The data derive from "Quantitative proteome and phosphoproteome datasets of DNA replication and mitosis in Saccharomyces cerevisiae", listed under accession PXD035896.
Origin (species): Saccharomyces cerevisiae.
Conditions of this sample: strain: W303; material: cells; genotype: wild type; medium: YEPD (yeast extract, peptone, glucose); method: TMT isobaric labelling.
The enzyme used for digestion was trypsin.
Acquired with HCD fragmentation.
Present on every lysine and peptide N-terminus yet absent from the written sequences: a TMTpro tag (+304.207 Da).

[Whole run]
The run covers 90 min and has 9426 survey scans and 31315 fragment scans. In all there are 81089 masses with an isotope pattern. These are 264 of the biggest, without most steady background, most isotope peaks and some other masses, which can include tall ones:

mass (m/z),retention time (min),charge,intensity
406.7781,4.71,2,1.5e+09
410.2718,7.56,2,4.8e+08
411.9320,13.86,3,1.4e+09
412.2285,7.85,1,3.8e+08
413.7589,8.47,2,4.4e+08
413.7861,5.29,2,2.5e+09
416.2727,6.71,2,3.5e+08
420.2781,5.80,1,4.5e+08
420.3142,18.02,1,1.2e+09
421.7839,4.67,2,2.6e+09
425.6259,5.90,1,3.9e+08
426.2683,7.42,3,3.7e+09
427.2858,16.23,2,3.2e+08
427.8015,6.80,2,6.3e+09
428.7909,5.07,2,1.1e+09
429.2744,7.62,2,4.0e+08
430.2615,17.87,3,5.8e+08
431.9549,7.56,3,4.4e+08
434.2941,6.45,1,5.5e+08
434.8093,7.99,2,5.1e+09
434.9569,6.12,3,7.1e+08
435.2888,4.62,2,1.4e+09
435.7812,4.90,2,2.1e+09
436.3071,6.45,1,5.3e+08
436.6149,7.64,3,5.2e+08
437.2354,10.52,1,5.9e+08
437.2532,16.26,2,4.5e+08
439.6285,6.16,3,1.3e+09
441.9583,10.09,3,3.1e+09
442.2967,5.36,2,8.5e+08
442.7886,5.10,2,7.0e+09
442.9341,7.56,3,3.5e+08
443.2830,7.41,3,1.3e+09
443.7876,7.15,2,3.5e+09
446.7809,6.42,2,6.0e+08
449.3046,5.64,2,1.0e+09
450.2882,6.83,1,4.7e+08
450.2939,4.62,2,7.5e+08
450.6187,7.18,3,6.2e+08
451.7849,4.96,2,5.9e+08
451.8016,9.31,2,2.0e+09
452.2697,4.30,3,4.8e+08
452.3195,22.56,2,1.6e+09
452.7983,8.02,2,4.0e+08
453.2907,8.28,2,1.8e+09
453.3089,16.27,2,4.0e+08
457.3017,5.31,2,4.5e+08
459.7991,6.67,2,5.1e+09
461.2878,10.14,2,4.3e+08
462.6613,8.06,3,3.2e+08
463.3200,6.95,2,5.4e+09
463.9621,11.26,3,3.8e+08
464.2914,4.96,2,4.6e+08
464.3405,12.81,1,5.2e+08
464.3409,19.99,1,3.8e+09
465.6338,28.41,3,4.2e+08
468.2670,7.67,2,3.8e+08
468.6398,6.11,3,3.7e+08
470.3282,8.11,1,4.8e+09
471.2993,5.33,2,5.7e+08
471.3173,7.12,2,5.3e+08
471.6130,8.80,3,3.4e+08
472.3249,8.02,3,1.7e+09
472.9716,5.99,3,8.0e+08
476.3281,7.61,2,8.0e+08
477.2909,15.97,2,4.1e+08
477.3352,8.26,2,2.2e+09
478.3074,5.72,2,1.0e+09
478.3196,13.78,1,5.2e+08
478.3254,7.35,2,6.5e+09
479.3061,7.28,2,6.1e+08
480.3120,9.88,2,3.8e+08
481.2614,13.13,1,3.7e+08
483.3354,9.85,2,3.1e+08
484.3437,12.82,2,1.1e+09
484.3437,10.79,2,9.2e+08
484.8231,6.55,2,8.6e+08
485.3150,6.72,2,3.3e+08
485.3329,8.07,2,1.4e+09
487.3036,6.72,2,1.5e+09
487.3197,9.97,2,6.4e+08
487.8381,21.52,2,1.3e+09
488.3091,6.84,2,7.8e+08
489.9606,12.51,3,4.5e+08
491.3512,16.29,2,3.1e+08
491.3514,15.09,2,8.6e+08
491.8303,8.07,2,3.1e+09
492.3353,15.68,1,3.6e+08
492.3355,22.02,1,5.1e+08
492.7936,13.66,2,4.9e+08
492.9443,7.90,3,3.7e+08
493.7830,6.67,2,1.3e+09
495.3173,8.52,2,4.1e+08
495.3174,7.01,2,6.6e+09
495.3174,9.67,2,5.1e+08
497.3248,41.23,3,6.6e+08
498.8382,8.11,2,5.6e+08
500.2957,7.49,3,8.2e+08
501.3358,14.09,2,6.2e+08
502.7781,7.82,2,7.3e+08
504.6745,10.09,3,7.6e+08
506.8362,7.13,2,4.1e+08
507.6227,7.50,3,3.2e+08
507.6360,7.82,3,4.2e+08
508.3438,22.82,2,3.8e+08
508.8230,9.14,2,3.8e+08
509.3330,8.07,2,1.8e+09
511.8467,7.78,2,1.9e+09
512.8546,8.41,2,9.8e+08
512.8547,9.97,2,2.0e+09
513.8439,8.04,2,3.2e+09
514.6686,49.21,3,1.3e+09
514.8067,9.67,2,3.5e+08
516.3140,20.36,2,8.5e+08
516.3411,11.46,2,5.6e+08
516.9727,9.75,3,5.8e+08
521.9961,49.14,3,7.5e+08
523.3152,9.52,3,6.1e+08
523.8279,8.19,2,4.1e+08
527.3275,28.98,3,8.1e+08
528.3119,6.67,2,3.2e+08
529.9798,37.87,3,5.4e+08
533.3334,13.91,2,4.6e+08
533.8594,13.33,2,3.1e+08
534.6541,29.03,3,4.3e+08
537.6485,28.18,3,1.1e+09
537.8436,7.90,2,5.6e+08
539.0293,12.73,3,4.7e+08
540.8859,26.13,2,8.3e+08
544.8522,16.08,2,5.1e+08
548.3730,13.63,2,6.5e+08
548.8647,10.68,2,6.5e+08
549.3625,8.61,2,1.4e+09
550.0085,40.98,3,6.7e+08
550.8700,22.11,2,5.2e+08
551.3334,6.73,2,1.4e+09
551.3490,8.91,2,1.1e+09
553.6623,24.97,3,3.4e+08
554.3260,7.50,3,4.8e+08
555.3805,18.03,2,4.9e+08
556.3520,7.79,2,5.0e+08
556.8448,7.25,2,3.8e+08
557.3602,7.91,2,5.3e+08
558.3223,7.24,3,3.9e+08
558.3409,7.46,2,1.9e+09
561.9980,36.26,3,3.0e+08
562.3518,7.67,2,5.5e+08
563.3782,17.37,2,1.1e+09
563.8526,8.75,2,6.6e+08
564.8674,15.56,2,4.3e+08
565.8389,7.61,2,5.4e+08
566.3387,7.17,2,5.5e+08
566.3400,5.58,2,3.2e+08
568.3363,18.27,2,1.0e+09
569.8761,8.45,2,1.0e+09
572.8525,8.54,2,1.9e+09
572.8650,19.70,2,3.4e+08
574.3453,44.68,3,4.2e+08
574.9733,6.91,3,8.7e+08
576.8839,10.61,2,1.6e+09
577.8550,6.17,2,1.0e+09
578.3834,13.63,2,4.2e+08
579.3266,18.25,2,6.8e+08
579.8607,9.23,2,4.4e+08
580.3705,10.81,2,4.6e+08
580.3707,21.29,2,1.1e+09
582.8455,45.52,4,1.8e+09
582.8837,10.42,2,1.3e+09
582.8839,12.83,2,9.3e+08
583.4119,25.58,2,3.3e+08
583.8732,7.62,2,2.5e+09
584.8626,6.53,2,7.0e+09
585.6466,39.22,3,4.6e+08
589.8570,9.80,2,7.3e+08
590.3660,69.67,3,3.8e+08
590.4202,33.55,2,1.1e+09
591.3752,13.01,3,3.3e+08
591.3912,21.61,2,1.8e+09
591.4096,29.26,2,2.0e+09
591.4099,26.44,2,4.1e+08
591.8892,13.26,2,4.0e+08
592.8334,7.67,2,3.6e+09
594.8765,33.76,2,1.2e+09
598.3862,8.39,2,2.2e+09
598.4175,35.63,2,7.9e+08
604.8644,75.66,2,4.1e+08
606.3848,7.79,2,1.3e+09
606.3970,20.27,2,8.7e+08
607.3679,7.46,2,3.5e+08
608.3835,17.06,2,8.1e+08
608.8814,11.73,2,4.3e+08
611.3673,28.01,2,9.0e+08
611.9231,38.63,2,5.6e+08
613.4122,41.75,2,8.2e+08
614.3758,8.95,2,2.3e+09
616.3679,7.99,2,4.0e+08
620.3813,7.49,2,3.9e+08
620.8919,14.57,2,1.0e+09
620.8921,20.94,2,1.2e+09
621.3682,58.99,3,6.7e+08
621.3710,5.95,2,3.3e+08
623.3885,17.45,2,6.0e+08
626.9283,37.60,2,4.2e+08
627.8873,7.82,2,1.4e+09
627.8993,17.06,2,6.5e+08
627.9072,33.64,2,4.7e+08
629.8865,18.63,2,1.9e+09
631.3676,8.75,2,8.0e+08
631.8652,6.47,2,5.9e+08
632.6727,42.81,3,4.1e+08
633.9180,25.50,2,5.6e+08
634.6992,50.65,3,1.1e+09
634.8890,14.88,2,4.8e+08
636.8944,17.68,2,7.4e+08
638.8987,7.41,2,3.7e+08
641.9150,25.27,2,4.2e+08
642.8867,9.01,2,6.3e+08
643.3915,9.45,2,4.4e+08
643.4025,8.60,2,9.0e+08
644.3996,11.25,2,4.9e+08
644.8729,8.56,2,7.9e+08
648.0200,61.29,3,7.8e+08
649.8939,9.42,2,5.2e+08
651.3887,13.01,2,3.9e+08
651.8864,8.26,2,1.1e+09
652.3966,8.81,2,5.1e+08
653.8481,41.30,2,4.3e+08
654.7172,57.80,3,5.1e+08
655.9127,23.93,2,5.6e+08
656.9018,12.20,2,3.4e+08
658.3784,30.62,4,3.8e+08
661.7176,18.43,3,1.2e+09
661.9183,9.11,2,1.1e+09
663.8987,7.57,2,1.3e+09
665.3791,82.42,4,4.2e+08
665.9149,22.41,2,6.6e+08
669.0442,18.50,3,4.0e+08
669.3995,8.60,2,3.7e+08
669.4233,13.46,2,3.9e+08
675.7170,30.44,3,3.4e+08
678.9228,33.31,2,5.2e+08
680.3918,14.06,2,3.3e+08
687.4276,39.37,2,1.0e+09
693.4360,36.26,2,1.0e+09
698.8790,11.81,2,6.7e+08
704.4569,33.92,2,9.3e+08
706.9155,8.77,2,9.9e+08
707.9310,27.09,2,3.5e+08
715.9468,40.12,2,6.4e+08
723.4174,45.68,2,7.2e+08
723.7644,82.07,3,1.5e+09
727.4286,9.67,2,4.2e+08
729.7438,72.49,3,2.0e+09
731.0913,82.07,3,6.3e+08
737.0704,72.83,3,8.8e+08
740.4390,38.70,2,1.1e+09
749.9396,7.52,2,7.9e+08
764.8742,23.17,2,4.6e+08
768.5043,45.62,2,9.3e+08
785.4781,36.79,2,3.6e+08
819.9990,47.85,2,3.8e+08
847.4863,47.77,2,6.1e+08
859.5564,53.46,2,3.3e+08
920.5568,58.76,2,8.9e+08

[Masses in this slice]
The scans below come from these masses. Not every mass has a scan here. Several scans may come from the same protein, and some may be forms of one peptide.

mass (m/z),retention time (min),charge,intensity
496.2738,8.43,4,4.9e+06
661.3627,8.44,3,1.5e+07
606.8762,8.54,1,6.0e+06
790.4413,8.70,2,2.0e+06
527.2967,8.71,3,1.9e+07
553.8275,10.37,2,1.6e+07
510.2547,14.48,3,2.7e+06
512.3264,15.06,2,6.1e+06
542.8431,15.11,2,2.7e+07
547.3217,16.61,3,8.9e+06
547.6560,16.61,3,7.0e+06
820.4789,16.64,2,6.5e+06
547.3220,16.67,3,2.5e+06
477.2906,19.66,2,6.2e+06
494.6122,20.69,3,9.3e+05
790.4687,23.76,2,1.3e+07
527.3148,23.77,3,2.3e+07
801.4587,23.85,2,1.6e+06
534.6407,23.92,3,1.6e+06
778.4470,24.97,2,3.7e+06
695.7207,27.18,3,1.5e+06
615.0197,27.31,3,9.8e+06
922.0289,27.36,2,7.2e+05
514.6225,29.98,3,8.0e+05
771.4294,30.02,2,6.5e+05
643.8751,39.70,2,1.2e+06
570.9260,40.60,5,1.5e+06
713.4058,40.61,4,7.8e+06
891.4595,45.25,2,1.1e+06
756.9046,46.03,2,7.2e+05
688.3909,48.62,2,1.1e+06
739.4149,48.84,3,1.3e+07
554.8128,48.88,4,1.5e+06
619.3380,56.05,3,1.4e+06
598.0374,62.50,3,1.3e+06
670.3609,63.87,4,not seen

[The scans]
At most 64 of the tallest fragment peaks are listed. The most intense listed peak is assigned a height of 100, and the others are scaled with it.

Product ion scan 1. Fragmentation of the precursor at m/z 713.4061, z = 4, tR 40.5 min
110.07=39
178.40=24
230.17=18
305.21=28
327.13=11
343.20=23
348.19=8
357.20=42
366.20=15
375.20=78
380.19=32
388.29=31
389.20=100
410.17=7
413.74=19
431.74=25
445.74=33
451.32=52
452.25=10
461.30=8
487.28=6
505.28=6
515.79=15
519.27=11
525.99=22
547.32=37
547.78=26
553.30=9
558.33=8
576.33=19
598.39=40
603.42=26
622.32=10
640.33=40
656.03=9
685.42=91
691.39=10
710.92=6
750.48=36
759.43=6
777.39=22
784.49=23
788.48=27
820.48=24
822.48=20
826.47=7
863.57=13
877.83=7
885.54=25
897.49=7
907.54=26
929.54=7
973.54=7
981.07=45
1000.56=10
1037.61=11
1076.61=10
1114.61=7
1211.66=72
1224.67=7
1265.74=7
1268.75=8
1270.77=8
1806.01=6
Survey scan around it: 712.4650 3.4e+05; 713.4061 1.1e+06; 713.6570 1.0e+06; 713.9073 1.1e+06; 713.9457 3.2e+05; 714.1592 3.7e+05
Candidate: M(+15.99)TSHLFGLKPNDTVSFK
ID confidence: 99%
Peak assignments: 110.07: Imm-H, 305.21: cleaved tag, 327.13: int PND, 380.19: b_4-H2O 2+, 389.20: b_4 2+, 445.74: b_5 2+, 451.32: y_1, 452.25: b_1, 519.27: b_6 2+, 547.32: b_9 3+, 547.78: b_7 2+, 553.30: b_2, 576.33: b_3-CH4SO, 598.39: y_2, 603.42: int GLK, 622.32: b_3-H2O, 640.33: b_3, 656.03: b_12 3+, 685.42: y_3, 750.48: int FGLK, 759.43: int KPND, 777.39: b_4, 784.49: y_4, 820.48: b_9 2+, 822.48: y_9 2+, 826.47: b_5-CH4SO, 885.54: y_5, 907.54: y_11 2+, 973.54: b_6-CH4SO, 981.07: y_12 2+, 1000.56: y_6, 1037.61: y_13 2+, 1114.61: y_7, 1211.66: y_8

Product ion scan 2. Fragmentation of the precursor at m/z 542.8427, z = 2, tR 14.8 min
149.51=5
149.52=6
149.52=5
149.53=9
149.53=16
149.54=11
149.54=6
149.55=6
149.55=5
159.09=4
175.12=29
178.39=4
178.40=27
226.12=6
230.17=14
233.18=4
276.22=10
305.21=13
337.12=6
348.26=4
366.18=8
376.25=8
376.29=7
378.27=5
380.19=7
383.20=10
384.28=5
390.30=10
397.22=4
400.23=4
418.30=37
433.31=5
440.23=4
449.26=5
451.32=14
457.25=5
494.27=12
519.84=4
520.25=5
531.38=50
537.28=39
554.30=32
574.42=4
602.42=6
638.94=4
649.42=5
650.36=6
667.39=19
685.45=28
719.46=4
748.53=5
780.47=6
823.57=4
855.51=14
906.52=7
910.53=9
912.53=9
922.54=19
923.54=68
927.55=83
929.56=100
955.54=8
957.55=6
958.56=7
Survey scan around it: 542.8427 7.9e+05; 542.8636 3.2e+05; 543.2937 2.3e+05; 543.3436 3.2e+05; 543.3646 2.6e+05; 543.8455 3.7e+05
Candidate: LLPGPQR
ID confidence: 98%
Peak assignments: 175.12: y_1, 305.21: cleaved tag, 380.19: int PGPQ, 383.20: y_3-NH3, 390.30: a_1, 400.23: y_3, 418.30: b_1, 440.23: y_4-NH3, 457.25: y_4, 531.38: b_2, 537.28: y_5-NH3, 554.30: y_5, 650.36: y_6-NH3, 667.39: y_6, 685.45: b_4

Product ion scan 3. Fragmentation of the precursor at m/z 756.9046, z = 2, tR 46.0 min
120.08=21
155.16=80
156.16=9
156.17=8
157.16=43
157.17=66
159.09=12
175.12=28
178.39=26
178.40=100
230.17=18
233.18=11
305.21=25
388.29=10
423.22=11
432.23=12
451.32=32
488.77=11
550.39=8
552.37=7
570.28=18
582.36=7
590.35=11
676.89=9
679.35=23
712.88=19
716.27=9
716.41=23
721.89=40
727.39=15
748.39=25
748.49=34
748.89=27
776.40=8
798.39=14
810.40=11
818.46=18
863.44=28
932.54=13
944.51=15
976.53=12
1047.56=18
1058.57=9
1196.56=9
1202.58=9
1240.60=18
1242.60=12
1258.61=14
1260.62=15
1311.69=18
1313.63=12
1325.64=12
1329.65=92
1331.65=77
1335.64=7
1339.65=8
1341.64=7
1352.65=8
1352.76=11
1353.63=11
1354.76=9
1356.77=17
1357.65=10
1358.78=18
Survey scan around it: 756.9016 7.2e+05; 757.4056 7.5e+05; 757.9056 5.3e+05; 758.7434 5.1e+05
Candidate: no peptide assigned

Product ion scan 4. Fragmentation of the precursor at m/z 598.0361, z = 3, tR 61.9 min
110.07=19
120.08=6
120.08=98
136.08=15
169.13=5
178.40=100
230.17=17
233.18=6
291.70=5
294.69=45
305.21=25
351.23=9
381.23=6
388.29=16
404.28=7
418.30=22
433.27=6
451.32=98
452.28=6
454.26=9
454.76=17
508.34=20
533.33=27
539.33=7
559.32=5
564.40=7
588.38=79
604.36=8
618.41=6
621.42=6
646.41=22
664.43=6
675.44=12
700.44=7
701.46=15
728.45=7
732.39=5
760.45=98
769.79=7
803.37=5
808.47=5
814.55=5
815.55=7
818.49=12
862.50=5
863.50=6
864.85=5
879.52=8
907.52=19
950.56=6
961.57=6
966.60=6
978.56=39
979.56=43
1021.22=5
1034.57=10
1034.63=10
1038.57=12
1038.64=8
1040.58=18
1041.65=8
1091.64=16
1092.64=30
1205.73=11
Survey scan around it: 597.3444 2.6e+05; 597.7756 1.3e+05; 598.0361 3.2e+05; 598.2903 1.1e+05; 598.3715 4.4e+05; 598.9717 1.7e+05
Candidate: LDLNFALIHK
ID confidence: 99%
Peak assignments: 110.07: Imm-H, 120.08: Imm-F, 294.69: y_2 2+, 305.21: cleaved tag, 351.23: y_3 2+, 418.30: b_1, 451.32: y_1, 533.33: b_2, 588.38: y_2, 618.41: a_3, 646.41: b_3, 701.46: y_3, 760.45: b_4, 814.55: y_4, 879.52: a_5, 907.52: b_5, 950.56: a_6, 978.56: b_6, 979.56: b_6 iso1, 1091.64: b_7

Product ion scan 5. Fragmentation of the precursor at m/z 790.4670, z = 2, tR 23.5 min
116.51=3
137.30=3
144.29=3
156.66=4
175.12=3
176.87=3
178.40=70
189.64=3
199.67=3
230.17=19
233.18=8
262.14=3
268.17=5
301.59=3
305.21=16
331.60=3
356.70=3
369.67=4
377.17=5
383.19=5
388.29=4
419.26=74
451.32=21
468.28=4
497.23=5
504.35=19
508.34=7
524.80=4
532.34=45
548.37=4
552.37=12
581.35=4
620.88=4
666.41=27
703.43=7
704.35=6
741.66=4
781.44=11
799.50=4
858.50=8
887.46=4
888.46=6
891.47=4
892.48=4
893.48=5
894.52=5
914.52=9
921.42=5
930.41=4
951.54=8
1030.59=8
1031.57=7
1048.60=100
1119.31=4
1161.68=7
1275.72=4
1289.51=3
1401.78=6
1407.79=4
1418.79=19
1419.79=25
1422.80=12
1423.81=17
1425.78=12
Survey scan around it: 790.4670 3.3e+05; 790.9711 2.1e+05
Candidate: NIPGLDNTK
ID confidence: 99%
Peak assignments: 268.17: int IPG, 305.21: cleaved tag, 383.19: int PGLD, 419.26: b_1, 451.32: y_1, 497.23: int PGLDN, 504.35: a_2, 524.80: y_7 2+, 532.34: b_2, 552.37: y_2, 581.35: y_8 2+, 666.41: y_3, 781.44: y_4, 799.50: b_5, 894.52: y_5, 914.52: b_6, 951.54: y_6, 1030.59: y_7-H2O, 1031.57: y_7-NH3, 1048.60: y_7, 1161.68: y_8

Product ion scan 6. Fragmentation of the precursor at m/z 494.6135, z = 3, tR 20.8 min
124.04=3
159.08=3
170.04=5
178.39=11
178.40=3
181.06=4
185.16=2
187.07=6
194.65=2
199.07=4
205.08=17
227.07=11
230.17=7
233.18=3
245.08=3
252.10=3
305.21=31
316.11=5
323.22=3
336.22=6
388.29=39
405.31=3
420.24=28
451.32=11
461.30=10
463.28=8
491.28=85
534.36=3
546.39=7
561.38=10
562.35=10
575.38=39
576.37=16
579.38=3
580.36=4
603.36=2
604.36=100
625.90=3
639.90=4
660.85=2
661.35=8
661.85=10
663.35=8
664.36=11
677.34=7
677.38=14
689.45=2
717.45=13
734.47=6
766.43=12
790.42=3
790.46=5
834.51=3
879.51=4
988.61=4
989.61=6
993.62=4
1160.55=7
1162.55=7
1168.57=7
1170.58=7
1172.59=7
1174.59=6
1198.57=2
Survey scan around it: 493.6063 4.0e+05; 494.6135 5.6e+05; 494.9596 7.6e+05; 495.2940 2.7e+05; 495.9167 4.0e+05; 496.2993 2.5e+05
Candidate: unassigned

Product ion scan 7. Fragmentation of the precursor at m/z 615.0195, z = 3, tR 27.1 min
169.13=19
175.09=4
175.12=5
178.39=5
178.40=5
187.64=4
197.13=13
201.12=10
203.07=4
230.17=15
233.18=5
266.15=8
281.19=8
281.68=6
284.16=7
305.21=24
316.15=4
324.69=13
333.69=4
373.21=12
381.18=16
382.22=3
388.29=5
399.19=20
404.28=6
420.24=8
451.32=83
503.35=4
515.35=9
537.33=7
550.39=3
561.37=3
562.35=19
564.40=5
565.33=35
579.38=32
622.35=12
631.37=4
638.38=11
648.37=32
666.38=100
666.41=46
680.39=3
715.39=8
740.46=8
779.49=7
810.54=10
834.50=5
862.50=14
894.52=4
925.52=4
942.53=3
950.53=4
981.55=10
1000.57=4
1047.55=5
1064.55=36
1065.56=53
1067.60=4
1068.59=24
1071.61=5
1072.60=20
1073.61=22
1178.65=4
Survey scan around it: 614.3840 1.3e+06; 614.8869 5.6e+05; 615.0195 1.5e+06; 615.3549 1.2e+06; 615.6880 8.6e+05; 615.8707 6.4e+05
Candidate: PYTPVSDLSQK
ID confidence: 99%
Peak assignments: 169.13: int PV-CO, 197.13: int PV, 201.12: int LS, 203.07: int SD, 266.15: int PVS-H2O, 281.68: y_2-NH3 2+, 284.16: int PVS, 305.21: cleaved tag, 316.15: int SDL, 399.19: int PVSD, 451.32: y_1, 537.33: a_2, 561.37: y_2-H2O, 562.35: y_2-NH3, 565.33: b_2, 579.38: y_2, 638.38: a_3, 648.37: b_3-H2O, 666.38: b_3, 666.41: y_3, 779.49: y_4, 834.50: a_5, 862.50: b_5, 894.52: y_5, 981.55: y_6, 1064.55: b_7

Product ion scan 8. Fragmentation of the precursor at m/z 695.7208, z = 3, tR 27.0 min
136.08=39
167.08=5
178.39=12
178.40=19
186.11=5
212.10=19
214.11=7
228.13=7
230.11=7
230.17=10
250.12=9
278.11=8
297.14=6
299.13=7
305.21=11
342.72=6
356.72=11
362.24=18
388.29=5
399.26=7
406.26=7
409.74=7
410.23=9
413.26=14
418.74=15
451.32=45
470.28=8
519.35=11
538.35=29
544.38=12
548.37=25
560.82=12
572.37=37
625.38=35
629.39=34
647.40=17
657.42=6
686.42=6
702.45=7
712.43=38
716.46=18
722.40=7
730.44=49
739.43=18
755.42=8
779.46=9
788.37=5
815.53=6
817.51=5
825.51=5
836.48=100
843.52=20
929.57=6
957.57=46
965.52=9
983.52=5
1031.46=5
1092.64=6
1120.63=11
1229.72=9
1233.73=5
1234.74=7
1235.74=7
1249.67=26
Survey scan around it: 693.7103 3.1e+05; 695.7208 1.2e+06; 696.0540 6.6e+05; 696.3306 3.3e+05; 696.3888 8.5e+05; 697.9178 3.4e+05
Candidate: GPIGTLNYEPNSSK
ID confidence: 99%
Peak assignments: 136.08: Imm-Y, 212.10: int PN, 228.13: int LN, 250.12: int NY-CO, 278.11: int NY, 299.13: int PNS, 305.21: cleaved tag, 362.24: b_1, 409.74: y_5-H2O 2+, 410.23: y_5-NH3 2+, 418.74: y_5 2+, 451.32: y_1, 538.35: y_2, 544.38: a_3, 572.37: b_3, 625.38: y_3, 629.39: b_4, 702.45: a_5, 712.43: b_5-H2O, 722.40: y_4-NH3, 730.44: b_5, 739.43: y_4, 815.53: a_6, 825.51: b_6-H2O, 836.48: y_5, 843.52: b_6, 929.57: a_7, 957.57: b_7, 965.52: y_6, 1092.64: a_8, 1120.63: b_8, 1249.67: b_9

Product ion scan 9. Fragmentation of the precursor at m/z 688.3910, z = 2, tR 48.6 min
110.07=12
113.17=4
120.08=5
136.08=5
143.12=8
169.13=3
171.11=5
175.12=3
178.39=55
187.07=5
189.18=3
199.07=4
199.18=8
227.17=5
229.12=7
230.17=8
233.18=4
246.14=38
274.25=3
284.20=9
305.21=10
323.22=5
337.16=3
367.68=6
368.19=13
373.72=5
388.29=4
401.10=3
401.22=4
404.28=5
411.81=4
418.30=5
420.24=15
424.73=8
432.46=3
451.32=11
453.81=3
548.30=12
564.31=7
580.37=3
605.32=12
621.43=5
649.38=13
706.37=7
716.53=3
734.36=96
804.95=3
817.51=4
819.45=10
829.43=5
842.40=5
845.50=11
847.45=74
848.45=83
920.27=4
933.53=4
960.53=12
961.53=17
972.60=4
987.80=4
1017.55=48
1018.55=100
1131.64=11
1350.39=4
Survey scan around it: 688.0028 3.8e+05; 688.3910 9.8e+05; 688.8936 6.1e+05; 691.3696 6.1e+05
Candidate: DQGELIGILN
ID confidence: 99%
Peak assignments: 229.12: y_2-NH3, 246.14: y_2, 284.20: int LIG, 305.21: cleaved tag, 420.24: b_1, 548.30: b_2, 605.32: b_3, 706.37: a_4, 734.36: b_4, 819.45: a_5, 829.43: b_5-H2O, 847.45: b_5, 960.53: b_6, 1017.55: b_7

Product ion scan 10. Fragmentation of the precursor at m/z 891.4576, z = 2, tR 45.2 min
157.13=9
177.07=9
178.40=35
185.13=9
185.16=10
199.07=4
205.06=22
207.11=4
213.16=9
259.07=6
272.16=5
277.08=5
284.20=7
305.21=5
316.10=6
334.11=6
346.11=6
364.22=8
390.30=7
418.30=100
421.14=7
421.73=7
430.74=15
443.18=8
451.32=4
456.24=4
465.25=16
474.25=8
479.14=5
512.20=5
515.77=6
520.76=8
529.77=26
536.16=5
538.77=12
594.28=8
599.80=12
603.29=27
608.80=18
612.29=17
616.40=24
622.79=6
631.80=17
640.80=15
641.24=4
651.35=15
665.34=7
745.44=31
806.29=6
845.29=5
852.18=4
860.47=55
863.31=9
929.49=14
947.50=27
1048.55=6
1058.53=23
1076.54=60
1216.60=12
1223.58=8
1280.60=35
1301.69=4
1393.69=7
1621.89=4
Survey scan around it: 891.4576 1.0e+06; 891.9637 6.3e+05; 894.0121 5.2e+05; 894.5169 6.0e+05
Candidate: LPTEDSEM(+15.99)GLVLAS
ID confidence: 99%
Peak assignments: 157.13: int LA-CO, 177.07: int M(+15.99)G-CO, 185.13: int LA, 185.16: int LV-CO, 205.06: int M(+15.99)G, 213.16: int LV, 259.07: int EM(+15.99)-H2O, 272.16: y_3-H2O, 277.08: int EM(+15.99), 284.20: int VLA, 305.21: cleaved tag, 316.10: int EM(+15.99)G-H2O, 334.11: int EM(+15.99)G, 390.30: a_1, 418.30: b_1, 421.14: int SEM(+15.99)G, 443.18: int PTED, 479.14: int DSEM(+15.99), 616.40: b_3, 745.44: b_4, 860.47: b_5, 929.49: b_6-H2O, 947.50: b_6, 1048.55: a_7, 1058.53: b_7-H2O, 1076.54: b_7, 1216.60: b_9-CH4SO, 1223.58: b_8, 1280.60: b_9, 1393.69: b_10

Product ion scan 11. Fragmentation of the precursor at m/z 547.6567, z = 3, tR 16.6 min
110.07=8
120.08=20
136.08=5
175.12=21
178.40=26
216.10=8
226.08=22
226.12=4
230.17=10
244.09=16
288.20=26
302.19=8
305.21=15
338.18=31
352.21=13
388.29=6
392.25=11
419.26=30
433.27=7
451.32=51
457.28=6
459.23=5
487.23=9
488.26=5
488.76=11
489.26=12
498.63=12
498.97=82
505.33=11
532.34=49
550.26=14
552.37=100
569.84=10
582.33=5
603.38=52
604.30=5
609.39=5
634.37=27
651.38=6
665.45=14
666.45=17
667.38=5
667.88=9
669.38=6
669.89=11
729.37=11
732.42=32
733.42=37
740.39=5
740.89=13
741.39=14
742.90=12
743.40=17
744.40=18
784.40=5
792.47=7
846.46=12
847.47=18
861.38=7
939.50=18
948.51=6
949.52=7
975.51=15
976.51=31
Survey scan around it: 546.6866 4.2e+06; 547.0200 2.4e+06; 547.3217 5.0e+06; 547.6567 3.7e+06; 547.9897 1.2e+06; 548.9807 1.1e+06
Candidate: NLAENEITK picked at isotope +1
ID confidence: 99%
Peak assignments: 305.21: cleaved tag, 419.26: b_1, 451.32: y_1, 532.34: b_2, 552.37: y_2, 603.38: b_3, 665.45: y_3, 666.45: y_3 iso1, 732.42: b_4, 733.42: b_4 iso1, 846.46: b_5, 847.47: b_5 iso1, 975.51: b_6, 976.51: b_6 iso1

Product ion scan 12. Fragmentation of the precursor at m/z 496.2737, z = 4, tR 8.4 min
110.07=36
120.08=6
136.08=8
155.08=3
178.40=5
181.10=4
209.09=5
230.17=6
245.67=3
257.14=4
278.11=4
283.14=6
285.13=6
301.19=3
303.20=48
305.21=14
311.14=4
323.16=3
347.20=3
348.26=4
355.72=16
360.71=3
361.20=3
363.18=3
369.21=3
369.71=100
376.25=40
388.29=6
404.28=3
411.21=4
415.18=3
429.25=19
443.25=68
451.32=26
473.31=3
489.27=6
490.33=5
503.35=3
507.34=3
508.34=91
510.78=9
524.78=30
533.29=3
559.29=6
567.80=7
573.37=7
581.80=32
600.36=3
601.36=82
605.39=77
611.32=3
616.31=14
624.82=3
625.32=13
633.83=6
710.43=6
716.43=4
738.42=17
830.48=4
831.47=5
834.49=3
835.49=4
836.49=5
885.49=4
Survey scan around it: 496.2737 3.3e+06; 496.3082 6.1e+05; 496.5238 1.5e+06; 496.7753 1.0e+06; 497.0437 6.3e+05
Candidate: APQHFYNSQPGK
ID confidence: 99%
Peak assignments: 110.07: Imm-H, 120.08: Imm-F, 136.08: Imm-Y, 155.08: int PG, 257.14: int HF-CO, 278.11: int YN, 283.14: int FY-CO, 285.13: int HF, 303.20: y_3 2+, 305.21: cleaved tag, 311.14: int FY, 348.26: a_1, 360.71: b_4-H2O 2+, 361.20: b_4-NH3 2+, 363.18: int PQH, 369.71: b_4 2+, 376.25: b_1, 443.25: b_5 2+, 451.32: y_1, 473.31: b_2, 490.33: y_2-H2O, 508.34: y_2, 524.78: b_6 2+, 573.37: a_3, 581.80: b_7 2+, 601.36: b_3, 605.39: y_3, 616.31: b_8-H2O 2+, 625.32: b_8 2+, 710.43: a_4, 716.43: y_4-NH3, 738.42: b_4, 885.49: b_5

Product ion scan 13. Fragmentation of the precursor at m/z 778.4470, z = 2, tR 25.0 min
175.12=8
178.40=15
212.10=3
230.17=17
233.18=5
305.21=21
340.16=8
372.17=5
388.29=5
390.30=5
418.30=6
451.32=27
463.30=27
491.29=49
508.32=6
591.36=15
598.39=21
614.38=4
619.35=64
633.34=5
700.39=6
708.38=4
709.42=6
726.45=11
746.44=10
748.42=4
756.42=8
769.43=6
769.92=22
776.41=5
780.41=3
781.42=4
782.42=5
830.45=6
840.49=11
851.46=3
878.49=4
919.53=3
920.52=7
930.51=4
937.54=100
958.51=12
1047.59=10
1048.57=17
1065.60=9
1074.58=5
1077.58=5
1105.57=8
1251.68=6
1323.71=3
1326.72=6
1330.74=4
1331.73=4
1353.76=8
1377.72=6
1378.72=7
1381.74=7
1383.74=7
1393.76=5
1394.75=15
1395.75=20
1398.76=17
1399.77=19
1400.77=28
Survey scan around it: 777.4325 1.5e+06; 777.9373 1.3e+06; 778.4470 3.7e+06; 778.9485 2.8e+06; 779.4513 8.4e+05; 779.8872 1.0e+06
Candidate: WQPNQFK
ID confidence: 99%
Peak assignments: 212.10: int PN, 305.21: cleaved tag, 340.16: int QPN, 451.32: y_1, 463.30: a_1, 491.29: b_1, 591.36: a_2, 598.39: y_2, 619.35: b_2, 709.42: y_3-NH3, 726.45: y_3, 830.45: b_4, 840.49: y_4, 920.52: y_5-NH3, 930.51: a_5, 937.54: y_5, 958.51: b_5, 1048.57: y_6-NH3, 1065.60: y_6, 1077.58: a_6, 1105.57: b_6

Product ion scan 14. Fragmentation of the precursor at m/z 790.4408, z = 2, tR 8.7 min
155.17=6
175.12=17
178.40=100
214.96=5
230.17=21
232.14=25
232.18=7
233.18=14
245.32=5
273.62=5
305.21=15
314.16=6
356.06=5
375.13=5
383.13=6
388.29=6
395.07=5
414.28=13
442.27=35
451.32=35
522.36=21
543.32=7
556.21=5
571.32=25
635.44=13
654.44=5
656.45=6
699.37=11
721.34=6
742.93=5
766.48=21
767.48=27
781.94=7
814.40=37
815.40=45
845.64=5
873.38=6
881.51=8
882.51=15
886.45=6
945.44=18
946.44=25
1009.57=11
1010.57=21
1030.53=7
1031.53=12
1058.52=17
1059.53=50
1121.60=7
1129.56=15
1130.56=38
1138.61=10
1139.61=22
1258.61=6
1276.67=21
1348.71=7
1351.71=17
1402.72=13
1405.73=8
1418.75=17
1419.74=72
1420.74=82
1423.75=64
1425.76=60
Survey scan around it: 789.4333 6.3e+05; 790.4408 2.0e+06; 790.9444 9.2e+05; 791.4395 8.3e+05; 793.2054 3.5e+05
Candidate: HEQDMLAK
ID confidence: 99%
Peak assignments: 305.21: cleaved tag, 375.13: int QDM, 414.28: a_1, 442.27: b_1, 451.32: y_1, 522.36: y_2, 543.32: a_2, 571.32: b_2, 635.44: y_3, 699.37: b_3, 766.48: y_4, 781.94: prec-NH3 2+, 814.40: b_4, 881.51: y_5, 945.44: b_5, 1009.57: y_6, 1030.53: a_6, 1058.52: b_6, 1129.56: b_7, 1138.61: y_7

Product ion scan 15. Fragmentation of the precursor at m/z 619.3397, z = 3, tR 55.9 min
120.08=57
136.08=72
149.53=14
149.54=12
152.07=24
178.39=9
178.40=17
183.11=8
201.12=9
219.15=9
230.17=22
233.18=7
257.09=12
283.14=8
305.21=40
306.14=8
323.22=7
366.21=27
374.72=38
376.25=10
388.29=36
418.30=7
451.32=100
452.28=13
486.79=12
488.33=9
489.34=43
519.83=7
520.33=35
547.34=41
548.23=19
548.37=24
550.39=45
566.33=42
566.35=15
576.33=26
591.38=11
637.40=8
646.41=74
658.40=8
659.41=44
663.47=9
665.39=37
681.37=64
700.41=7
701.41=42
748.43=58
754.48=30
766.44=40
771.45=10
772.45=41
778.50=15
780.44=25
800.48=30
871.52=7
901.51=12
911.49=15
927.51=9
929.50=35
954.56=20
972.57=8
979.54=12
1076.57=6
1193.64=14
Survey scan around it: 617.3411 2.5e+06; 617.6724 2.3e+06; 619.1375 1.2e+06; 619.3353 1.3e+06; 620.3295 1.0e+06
Candidate: FNVTYFVDDK
ID confidence: 99%
Peak assignments: 120.08: Imm-F, 136.08: Imm-Y, 305.21: cleaved tag, 451.32: y_1, 452.28: b_1, 566.33: b_2, 566.35: y_2, 637.40: a_3, 665.39: b_3, 681.37: y_3, 748.43: b_4-H2O, 766.44: b_4, 780.44: y_4, 901.51: a_5, 911.49: b_5-H2O, 927.51: y_5, 929.50: b_5, 1076.57: b_6

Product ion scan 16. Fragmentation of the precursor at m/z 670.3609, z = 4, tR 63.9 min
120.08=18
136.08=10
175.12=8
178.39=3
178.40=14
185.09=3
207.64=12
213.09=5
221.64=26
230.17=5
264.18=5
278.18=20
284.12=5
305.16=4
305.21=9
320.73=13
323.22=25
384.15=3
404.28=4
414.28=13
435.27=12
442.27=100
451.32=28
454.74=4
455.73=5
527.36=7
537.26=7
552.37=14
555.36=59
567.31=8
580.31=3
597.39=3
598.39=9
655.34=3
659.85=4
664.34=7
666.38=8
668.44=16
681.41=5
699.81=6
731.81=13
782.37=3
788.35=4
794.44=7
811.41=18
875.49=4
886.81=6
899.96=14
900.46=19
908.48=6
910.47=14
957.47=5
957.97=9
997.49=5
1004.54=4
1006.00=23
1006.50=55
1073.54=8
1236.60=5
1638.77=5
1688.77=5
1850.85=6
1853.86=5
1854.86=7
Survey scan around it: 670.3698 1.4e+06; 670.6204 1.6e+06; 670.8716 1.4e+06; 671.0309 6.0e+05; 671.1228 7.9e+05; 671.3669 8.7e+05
Candidate: unknown

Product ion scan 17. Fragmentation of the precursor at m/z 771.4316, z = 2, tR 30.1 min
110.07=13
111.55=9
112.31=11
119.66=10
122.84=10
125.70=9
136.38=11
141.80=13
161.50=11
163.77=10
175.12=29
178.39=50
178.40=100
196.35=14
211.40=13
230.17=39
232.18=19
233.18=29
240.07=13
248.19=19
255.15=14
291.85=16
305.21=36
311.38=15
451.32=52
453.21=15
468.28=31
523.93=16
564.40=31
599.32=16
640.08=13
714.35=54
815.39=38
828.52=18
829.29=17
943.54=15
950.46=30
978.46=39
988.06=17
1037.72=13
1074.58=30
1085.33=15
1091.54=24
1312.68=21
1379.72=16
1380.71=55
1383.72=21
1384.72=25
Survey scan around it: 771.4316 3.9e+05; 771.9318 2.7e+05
Candidate: YMDTYLK
ID confidence: 99%
Peak assignments: 305.21: cleaved tag, 451.32: y_1, 468.28: b_1, 564.40: y_2, 599.32: b_2, 714.35: b_3, 815.39: b_4, 828.52: y_4, 943.54: y_5, 950.46: a_5, 978.46: b_5, 1074.58: y_6, 1091.54: b_6

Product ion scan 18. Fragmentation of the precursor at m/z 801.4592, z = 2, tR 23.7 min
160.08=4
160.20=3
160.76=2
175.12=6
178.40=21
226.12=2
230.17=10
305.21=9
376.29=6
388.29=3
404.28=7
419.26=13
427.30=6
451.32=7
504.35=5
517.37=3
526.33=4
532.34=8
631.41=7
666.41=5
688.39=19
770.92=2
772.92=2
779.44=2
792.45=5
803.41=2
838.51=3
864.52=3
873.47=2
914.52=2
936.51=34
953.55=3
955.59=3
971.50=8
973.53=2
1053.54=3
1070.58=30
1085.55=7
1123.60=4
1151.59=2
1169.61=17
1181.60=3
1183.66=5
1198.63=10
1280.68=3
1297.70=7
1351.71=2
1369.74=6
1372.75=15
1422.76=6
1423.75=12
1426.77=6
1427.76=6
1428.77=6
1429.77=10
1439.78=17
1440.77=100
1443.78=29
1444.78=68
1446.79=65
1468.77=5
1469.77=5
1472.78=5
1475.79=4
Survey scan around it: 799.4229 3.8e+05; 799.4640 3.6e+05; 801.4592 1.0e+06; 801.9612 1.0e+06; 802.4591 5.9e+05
Relative to scan 5, this peptide measures about 21.98 Da heavier. Shared peaks include scan 5's b_1, b_2, y_1 and y_3. Shifted by that mass: that scan's b_6 to 936.51, y_4 to 803.41, y_6 to 973.53, y_7 to 1070.58, y_8 to 1183.66.
Candidate: NIPGLDNTK, carrying a sodium ion in place of a proton (+21.982 Da) at an undetermined site
ID confidence: 90%
Peak assignments: 305.21: cleaved tag, 419.26: b_1, 451.32: y_1, 504.35: a_2, 532.34: b_2, 666.41: y_3, 792.45: prec-H2O 2+, 803.41: y_4, 936.51: b_6, 973.53: y_6, 1070.58: y_7, 1123.60: a_8, 1151.59: b_8, 1183.66: y_8

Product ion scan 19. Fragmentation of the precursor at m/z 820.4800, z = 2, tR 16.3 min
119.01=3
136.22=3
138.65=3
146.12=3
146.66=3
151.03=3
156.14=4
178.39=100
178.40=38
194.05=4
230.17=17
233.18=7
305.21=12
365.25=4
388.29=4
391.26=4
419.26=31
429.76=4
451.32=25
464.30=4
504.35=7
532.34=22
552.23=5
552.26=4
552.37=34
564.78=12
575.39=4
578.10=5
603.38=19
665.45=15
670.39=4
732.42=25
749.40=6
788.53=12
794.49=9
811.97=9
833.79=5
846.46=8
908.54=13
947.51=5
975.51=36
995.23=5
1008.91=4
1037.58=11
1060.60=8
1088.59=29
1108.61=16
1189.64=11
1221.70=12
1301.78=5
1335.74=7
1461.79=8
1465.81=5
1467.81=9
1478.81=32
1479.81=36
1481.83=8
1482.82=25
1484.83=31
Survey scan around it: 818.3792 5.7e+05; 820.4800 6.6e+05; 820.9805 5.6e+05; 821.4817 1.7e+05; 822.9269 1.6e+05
Candidate: NLAENEITK
ID confidence: 99%
Peak assignments: 305.21: cleaved tag, 391.26: a_1, 419.26: b_1, 451.32: y_1, 504.35: a_2, 532.34: b_2, 552.37: y_2, 575.39: a_3, 603.38: b_3, 665.45: y_3, 732.42: b_4, 794.49: y_4, 811.97: prec-NH3 2+, 846.46: b_5, 908.54: y_5, 947.51: a_6, 975.51: b_6, 1037.58: y_6, 1060.60: a_7, 1088.59: b_7, 1108.61: y_7, 1189.64: b_8, 1221.70: y_8

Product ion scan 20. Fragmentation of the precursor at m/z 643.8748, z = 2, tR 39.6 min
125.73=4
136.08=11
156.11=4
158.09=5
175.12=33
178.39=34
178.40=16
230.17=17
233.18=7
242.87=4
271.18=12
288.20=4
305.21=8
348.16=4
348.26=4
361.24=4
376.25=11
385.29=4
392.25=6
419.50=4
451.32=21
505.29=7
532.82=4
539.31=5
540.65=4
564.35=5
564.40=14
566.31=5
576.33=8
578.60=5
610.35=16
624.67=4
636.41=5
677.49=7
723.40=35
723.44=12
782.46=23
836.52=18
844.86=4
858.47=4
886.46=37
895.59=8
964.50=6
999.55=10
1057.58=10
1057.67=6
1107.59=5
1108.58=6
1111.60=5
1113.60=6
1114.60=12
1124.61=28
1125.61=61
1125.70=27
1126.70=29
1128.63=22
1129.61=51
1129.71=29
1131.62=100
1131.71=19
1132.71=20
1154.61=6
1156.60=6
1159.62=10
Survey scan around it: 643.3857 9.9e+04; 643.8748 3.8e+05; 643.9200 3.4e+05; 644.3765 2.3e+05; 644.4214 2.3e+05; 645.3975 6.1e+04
Candidate: AEAFYILR
ID confidence: 99%
Peak assignments: 136.08: Imm-Y, 158.09: y_1-NH3, 175.12: y_1, 271.18: y_2-NH3, 288.20: y_2, 305.21: cleaved tag, 348.16: int EAF, 348.26: a_1, 376.25: b_1, 505.29: b_2, 564.35: y_4, 576.33: b_3, 723.40: b_4, 782.46: y_6, 858.47: a_5, 886.46: b_5, 999.55: b_6

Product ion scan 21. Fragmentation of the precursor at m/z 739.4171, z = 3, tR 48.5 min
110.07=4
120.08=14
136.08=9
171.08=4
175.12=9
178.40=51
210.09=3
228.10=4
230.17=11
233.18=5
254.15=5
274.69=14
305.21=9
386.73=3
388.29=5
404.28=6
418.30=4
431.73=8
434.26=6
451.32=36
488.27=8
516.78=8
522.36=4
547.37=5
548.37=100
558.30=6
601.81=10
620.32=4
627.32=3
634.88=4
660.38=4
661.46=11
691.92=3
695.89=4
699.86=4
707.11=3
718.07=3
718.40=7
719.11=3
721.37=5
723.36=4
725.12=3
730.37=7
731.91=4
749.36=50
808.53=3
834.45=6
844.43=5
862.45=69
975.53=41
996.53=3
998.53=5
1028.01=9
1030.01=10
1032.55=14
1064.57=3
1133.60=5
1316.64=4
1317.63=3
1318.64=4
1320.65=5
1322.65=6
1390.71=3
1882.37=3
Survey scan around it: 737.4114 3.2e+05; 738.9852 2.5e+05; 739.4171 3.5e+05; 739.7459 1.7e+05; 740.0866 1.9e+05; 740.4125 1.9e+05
Candidate: EEGEIIGTSSTFLPK
ID confidence: 99%
Peak assignments: 120.08: Imm-F, 274.69: y_2 2+, 305.21: cleaved tag, 434.26: b_1, 451.32: y_1, 548.37: y_2, 620.32: b_3, 661.46: y_3, 721.37: a_4, 749.36: b_4, 808.53: y_4, 834.45: a_5, 844.43: b_5-H2O, 862.45: b_5, 975.53: b_6, 1032.55: b_7, 1133.60: b_8, 1390.71: b_11-H2O

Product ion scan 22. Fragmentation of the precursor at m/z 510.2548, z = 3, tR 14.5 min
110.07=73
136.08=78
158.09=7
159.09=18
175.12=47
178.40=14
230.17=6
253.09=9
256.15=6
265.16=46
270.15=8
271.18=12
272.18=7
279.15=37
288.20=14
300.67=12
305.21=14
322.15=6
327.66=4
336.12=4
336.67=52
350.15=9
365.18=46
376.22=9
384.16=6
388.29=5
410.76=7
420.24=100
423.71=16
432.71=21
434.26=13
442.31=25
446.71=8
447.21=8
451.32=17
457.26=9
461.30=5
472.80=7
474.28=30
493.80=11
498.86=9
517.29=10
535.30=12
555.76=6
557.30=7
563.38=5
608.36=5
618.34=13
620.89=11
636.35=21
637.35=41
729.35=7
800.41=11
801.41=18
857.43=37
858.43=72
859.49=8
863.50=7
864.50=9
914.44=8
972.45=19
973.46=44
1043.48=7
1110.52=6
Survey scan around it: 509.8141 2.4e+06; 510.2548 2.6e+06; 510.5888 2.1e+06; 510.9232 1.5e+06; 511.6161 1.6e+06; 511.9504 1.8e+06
Candidate: DHDGYYWIR
ID confidence: 99%
Peak assignments: 110.07: Imm-H, 136.08: Imm-Y, 158.09: y_1-NH3, 159.09: Imm-W, 175.12: y_1, 253.09: int HD, 270.15: b_2-H2O 2+, 271.18: y_2-NH3, 279.15: b_2 2+, 288.20: y_2, 305.21: cleaved tag, 322.15: int YW-CO, 327.66: b_3-H2O 2+, 336.12: int DGY, 336.67: b_3 2+, 350.15: int YW, 365.18: b_4 2+, 384.16: int GYY, 420.24: b_1, 446.71: b_5 2+, 447.21: b_5 2+ iso1, 457.26: y_3-NH3, 474.28: y_3, 557.30: b_2, 637.35: y_4, 729.35: b_4, 800.41: y_5, 857.43: y_6, 972.45: y_7

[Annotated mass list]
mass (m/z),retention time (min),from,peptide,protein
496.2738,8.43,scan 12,APQHFYNSQPGK,ACS2
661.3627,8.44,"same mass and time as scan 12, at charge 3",APQHFYNSQPGK,ACS2
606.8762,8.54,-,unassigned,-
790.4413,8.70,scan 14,HEQDMLAK,GLC8
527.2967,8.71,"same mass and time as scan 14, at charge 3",HEQDMLAK,GLC8
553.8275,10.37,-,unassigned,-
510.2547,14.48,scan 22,DHDGYYWIR,ACS2
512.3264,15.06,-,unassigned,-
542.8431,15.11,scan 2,LLPGPQR,SDH7
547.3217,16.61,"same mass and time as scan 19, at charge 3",NLAENEITK,GLC8
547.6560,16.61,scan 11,NLAENEITK picked at isotope +1,GLC8
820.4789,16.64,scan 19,NLAENEITK,GLC8
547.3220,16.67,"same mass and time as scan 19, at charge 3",NLAENEITK,GLC8
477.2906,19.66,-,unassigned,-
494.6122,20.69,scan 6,unassigned,-
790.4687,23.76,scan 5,NIPGLDNTK,GLC8
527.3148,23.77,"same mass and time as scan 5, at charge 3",NIPGLDNTK,GLC8
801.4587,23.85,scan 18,"NIPGLDNTK and a sodium ion in place of a proton (+21.982 Da), position not fixed by the fragments",GLC8
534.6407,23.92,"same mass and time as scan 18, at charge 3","NIPGLDNTK and a sodium ion in place of a proton (+21.982 Da), position not fixed by the fragments",GLC8
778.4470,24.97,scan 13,WQPNQFK,MCR1
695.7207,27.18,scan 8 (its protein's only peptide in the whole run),GPIGTLNYEPNSSK,PGA3 (rests on one peptide)
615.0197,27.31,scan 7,PYTPVSDLSQK,MCR1
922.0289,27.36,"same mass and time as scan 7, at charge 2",PYTPVSDLSQK,MCR1
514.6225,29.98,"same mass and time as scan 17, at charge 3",YMDTYLK,ACS2
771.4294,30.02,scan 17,YMDTYLK,ACS2
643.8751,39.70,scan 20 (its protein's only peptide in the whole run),AEAFYILR,ARC19 (rests on one peptide)
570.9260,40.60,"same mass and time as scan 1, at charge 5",M(+15.99)TSHLFGLKPNDTVSFK,MCR1
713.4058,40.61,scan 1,M(+15.99)TSHLFGLKPNDTVSFK,MCR1
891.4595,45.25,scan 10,LPTEDSEM(+15.99)GLVLAS,MCR1
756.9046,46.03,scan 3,unassigned,-
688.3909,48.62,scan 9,DQGELIGILN,MCR1
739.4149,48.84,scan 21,EEGEIIGTSSTFLPK,GLC8
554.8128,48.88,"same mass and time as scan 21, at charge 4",EEGEIIGTSSTFLPK,GLC8
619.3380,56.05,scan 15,FNVTYFVDDK,MCR1
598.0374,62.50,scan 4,LDLNFALIHK,PRS4 (or a close relative)
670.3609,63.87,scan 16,unassigned,-

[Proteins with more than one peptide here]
- Scans 1, 7, 9, 10, 13 and 15: 6 peptides of NADH-cytochrome b5 reductase 2 (MCR1, P36060). These scans cover residues 75-88, 105-115, 130-146, 154-160, 220-229 and 281-290 of its 302 residues.
- Scans 5, 11, 14, 18, 19 and 21: 4 peptides of Protein GLC8 (GLC8, P41818). These scans cover residues 47-70, 77-84 and 97-105 of its 229 residues.
- Scans 12, 17 and 22: 3 peptides of Acetyl-coenzyme A synthetase 2 (ACS2, P52910). These scans cover residues 20-31, 500-506 and 521-529 of its 683 residues.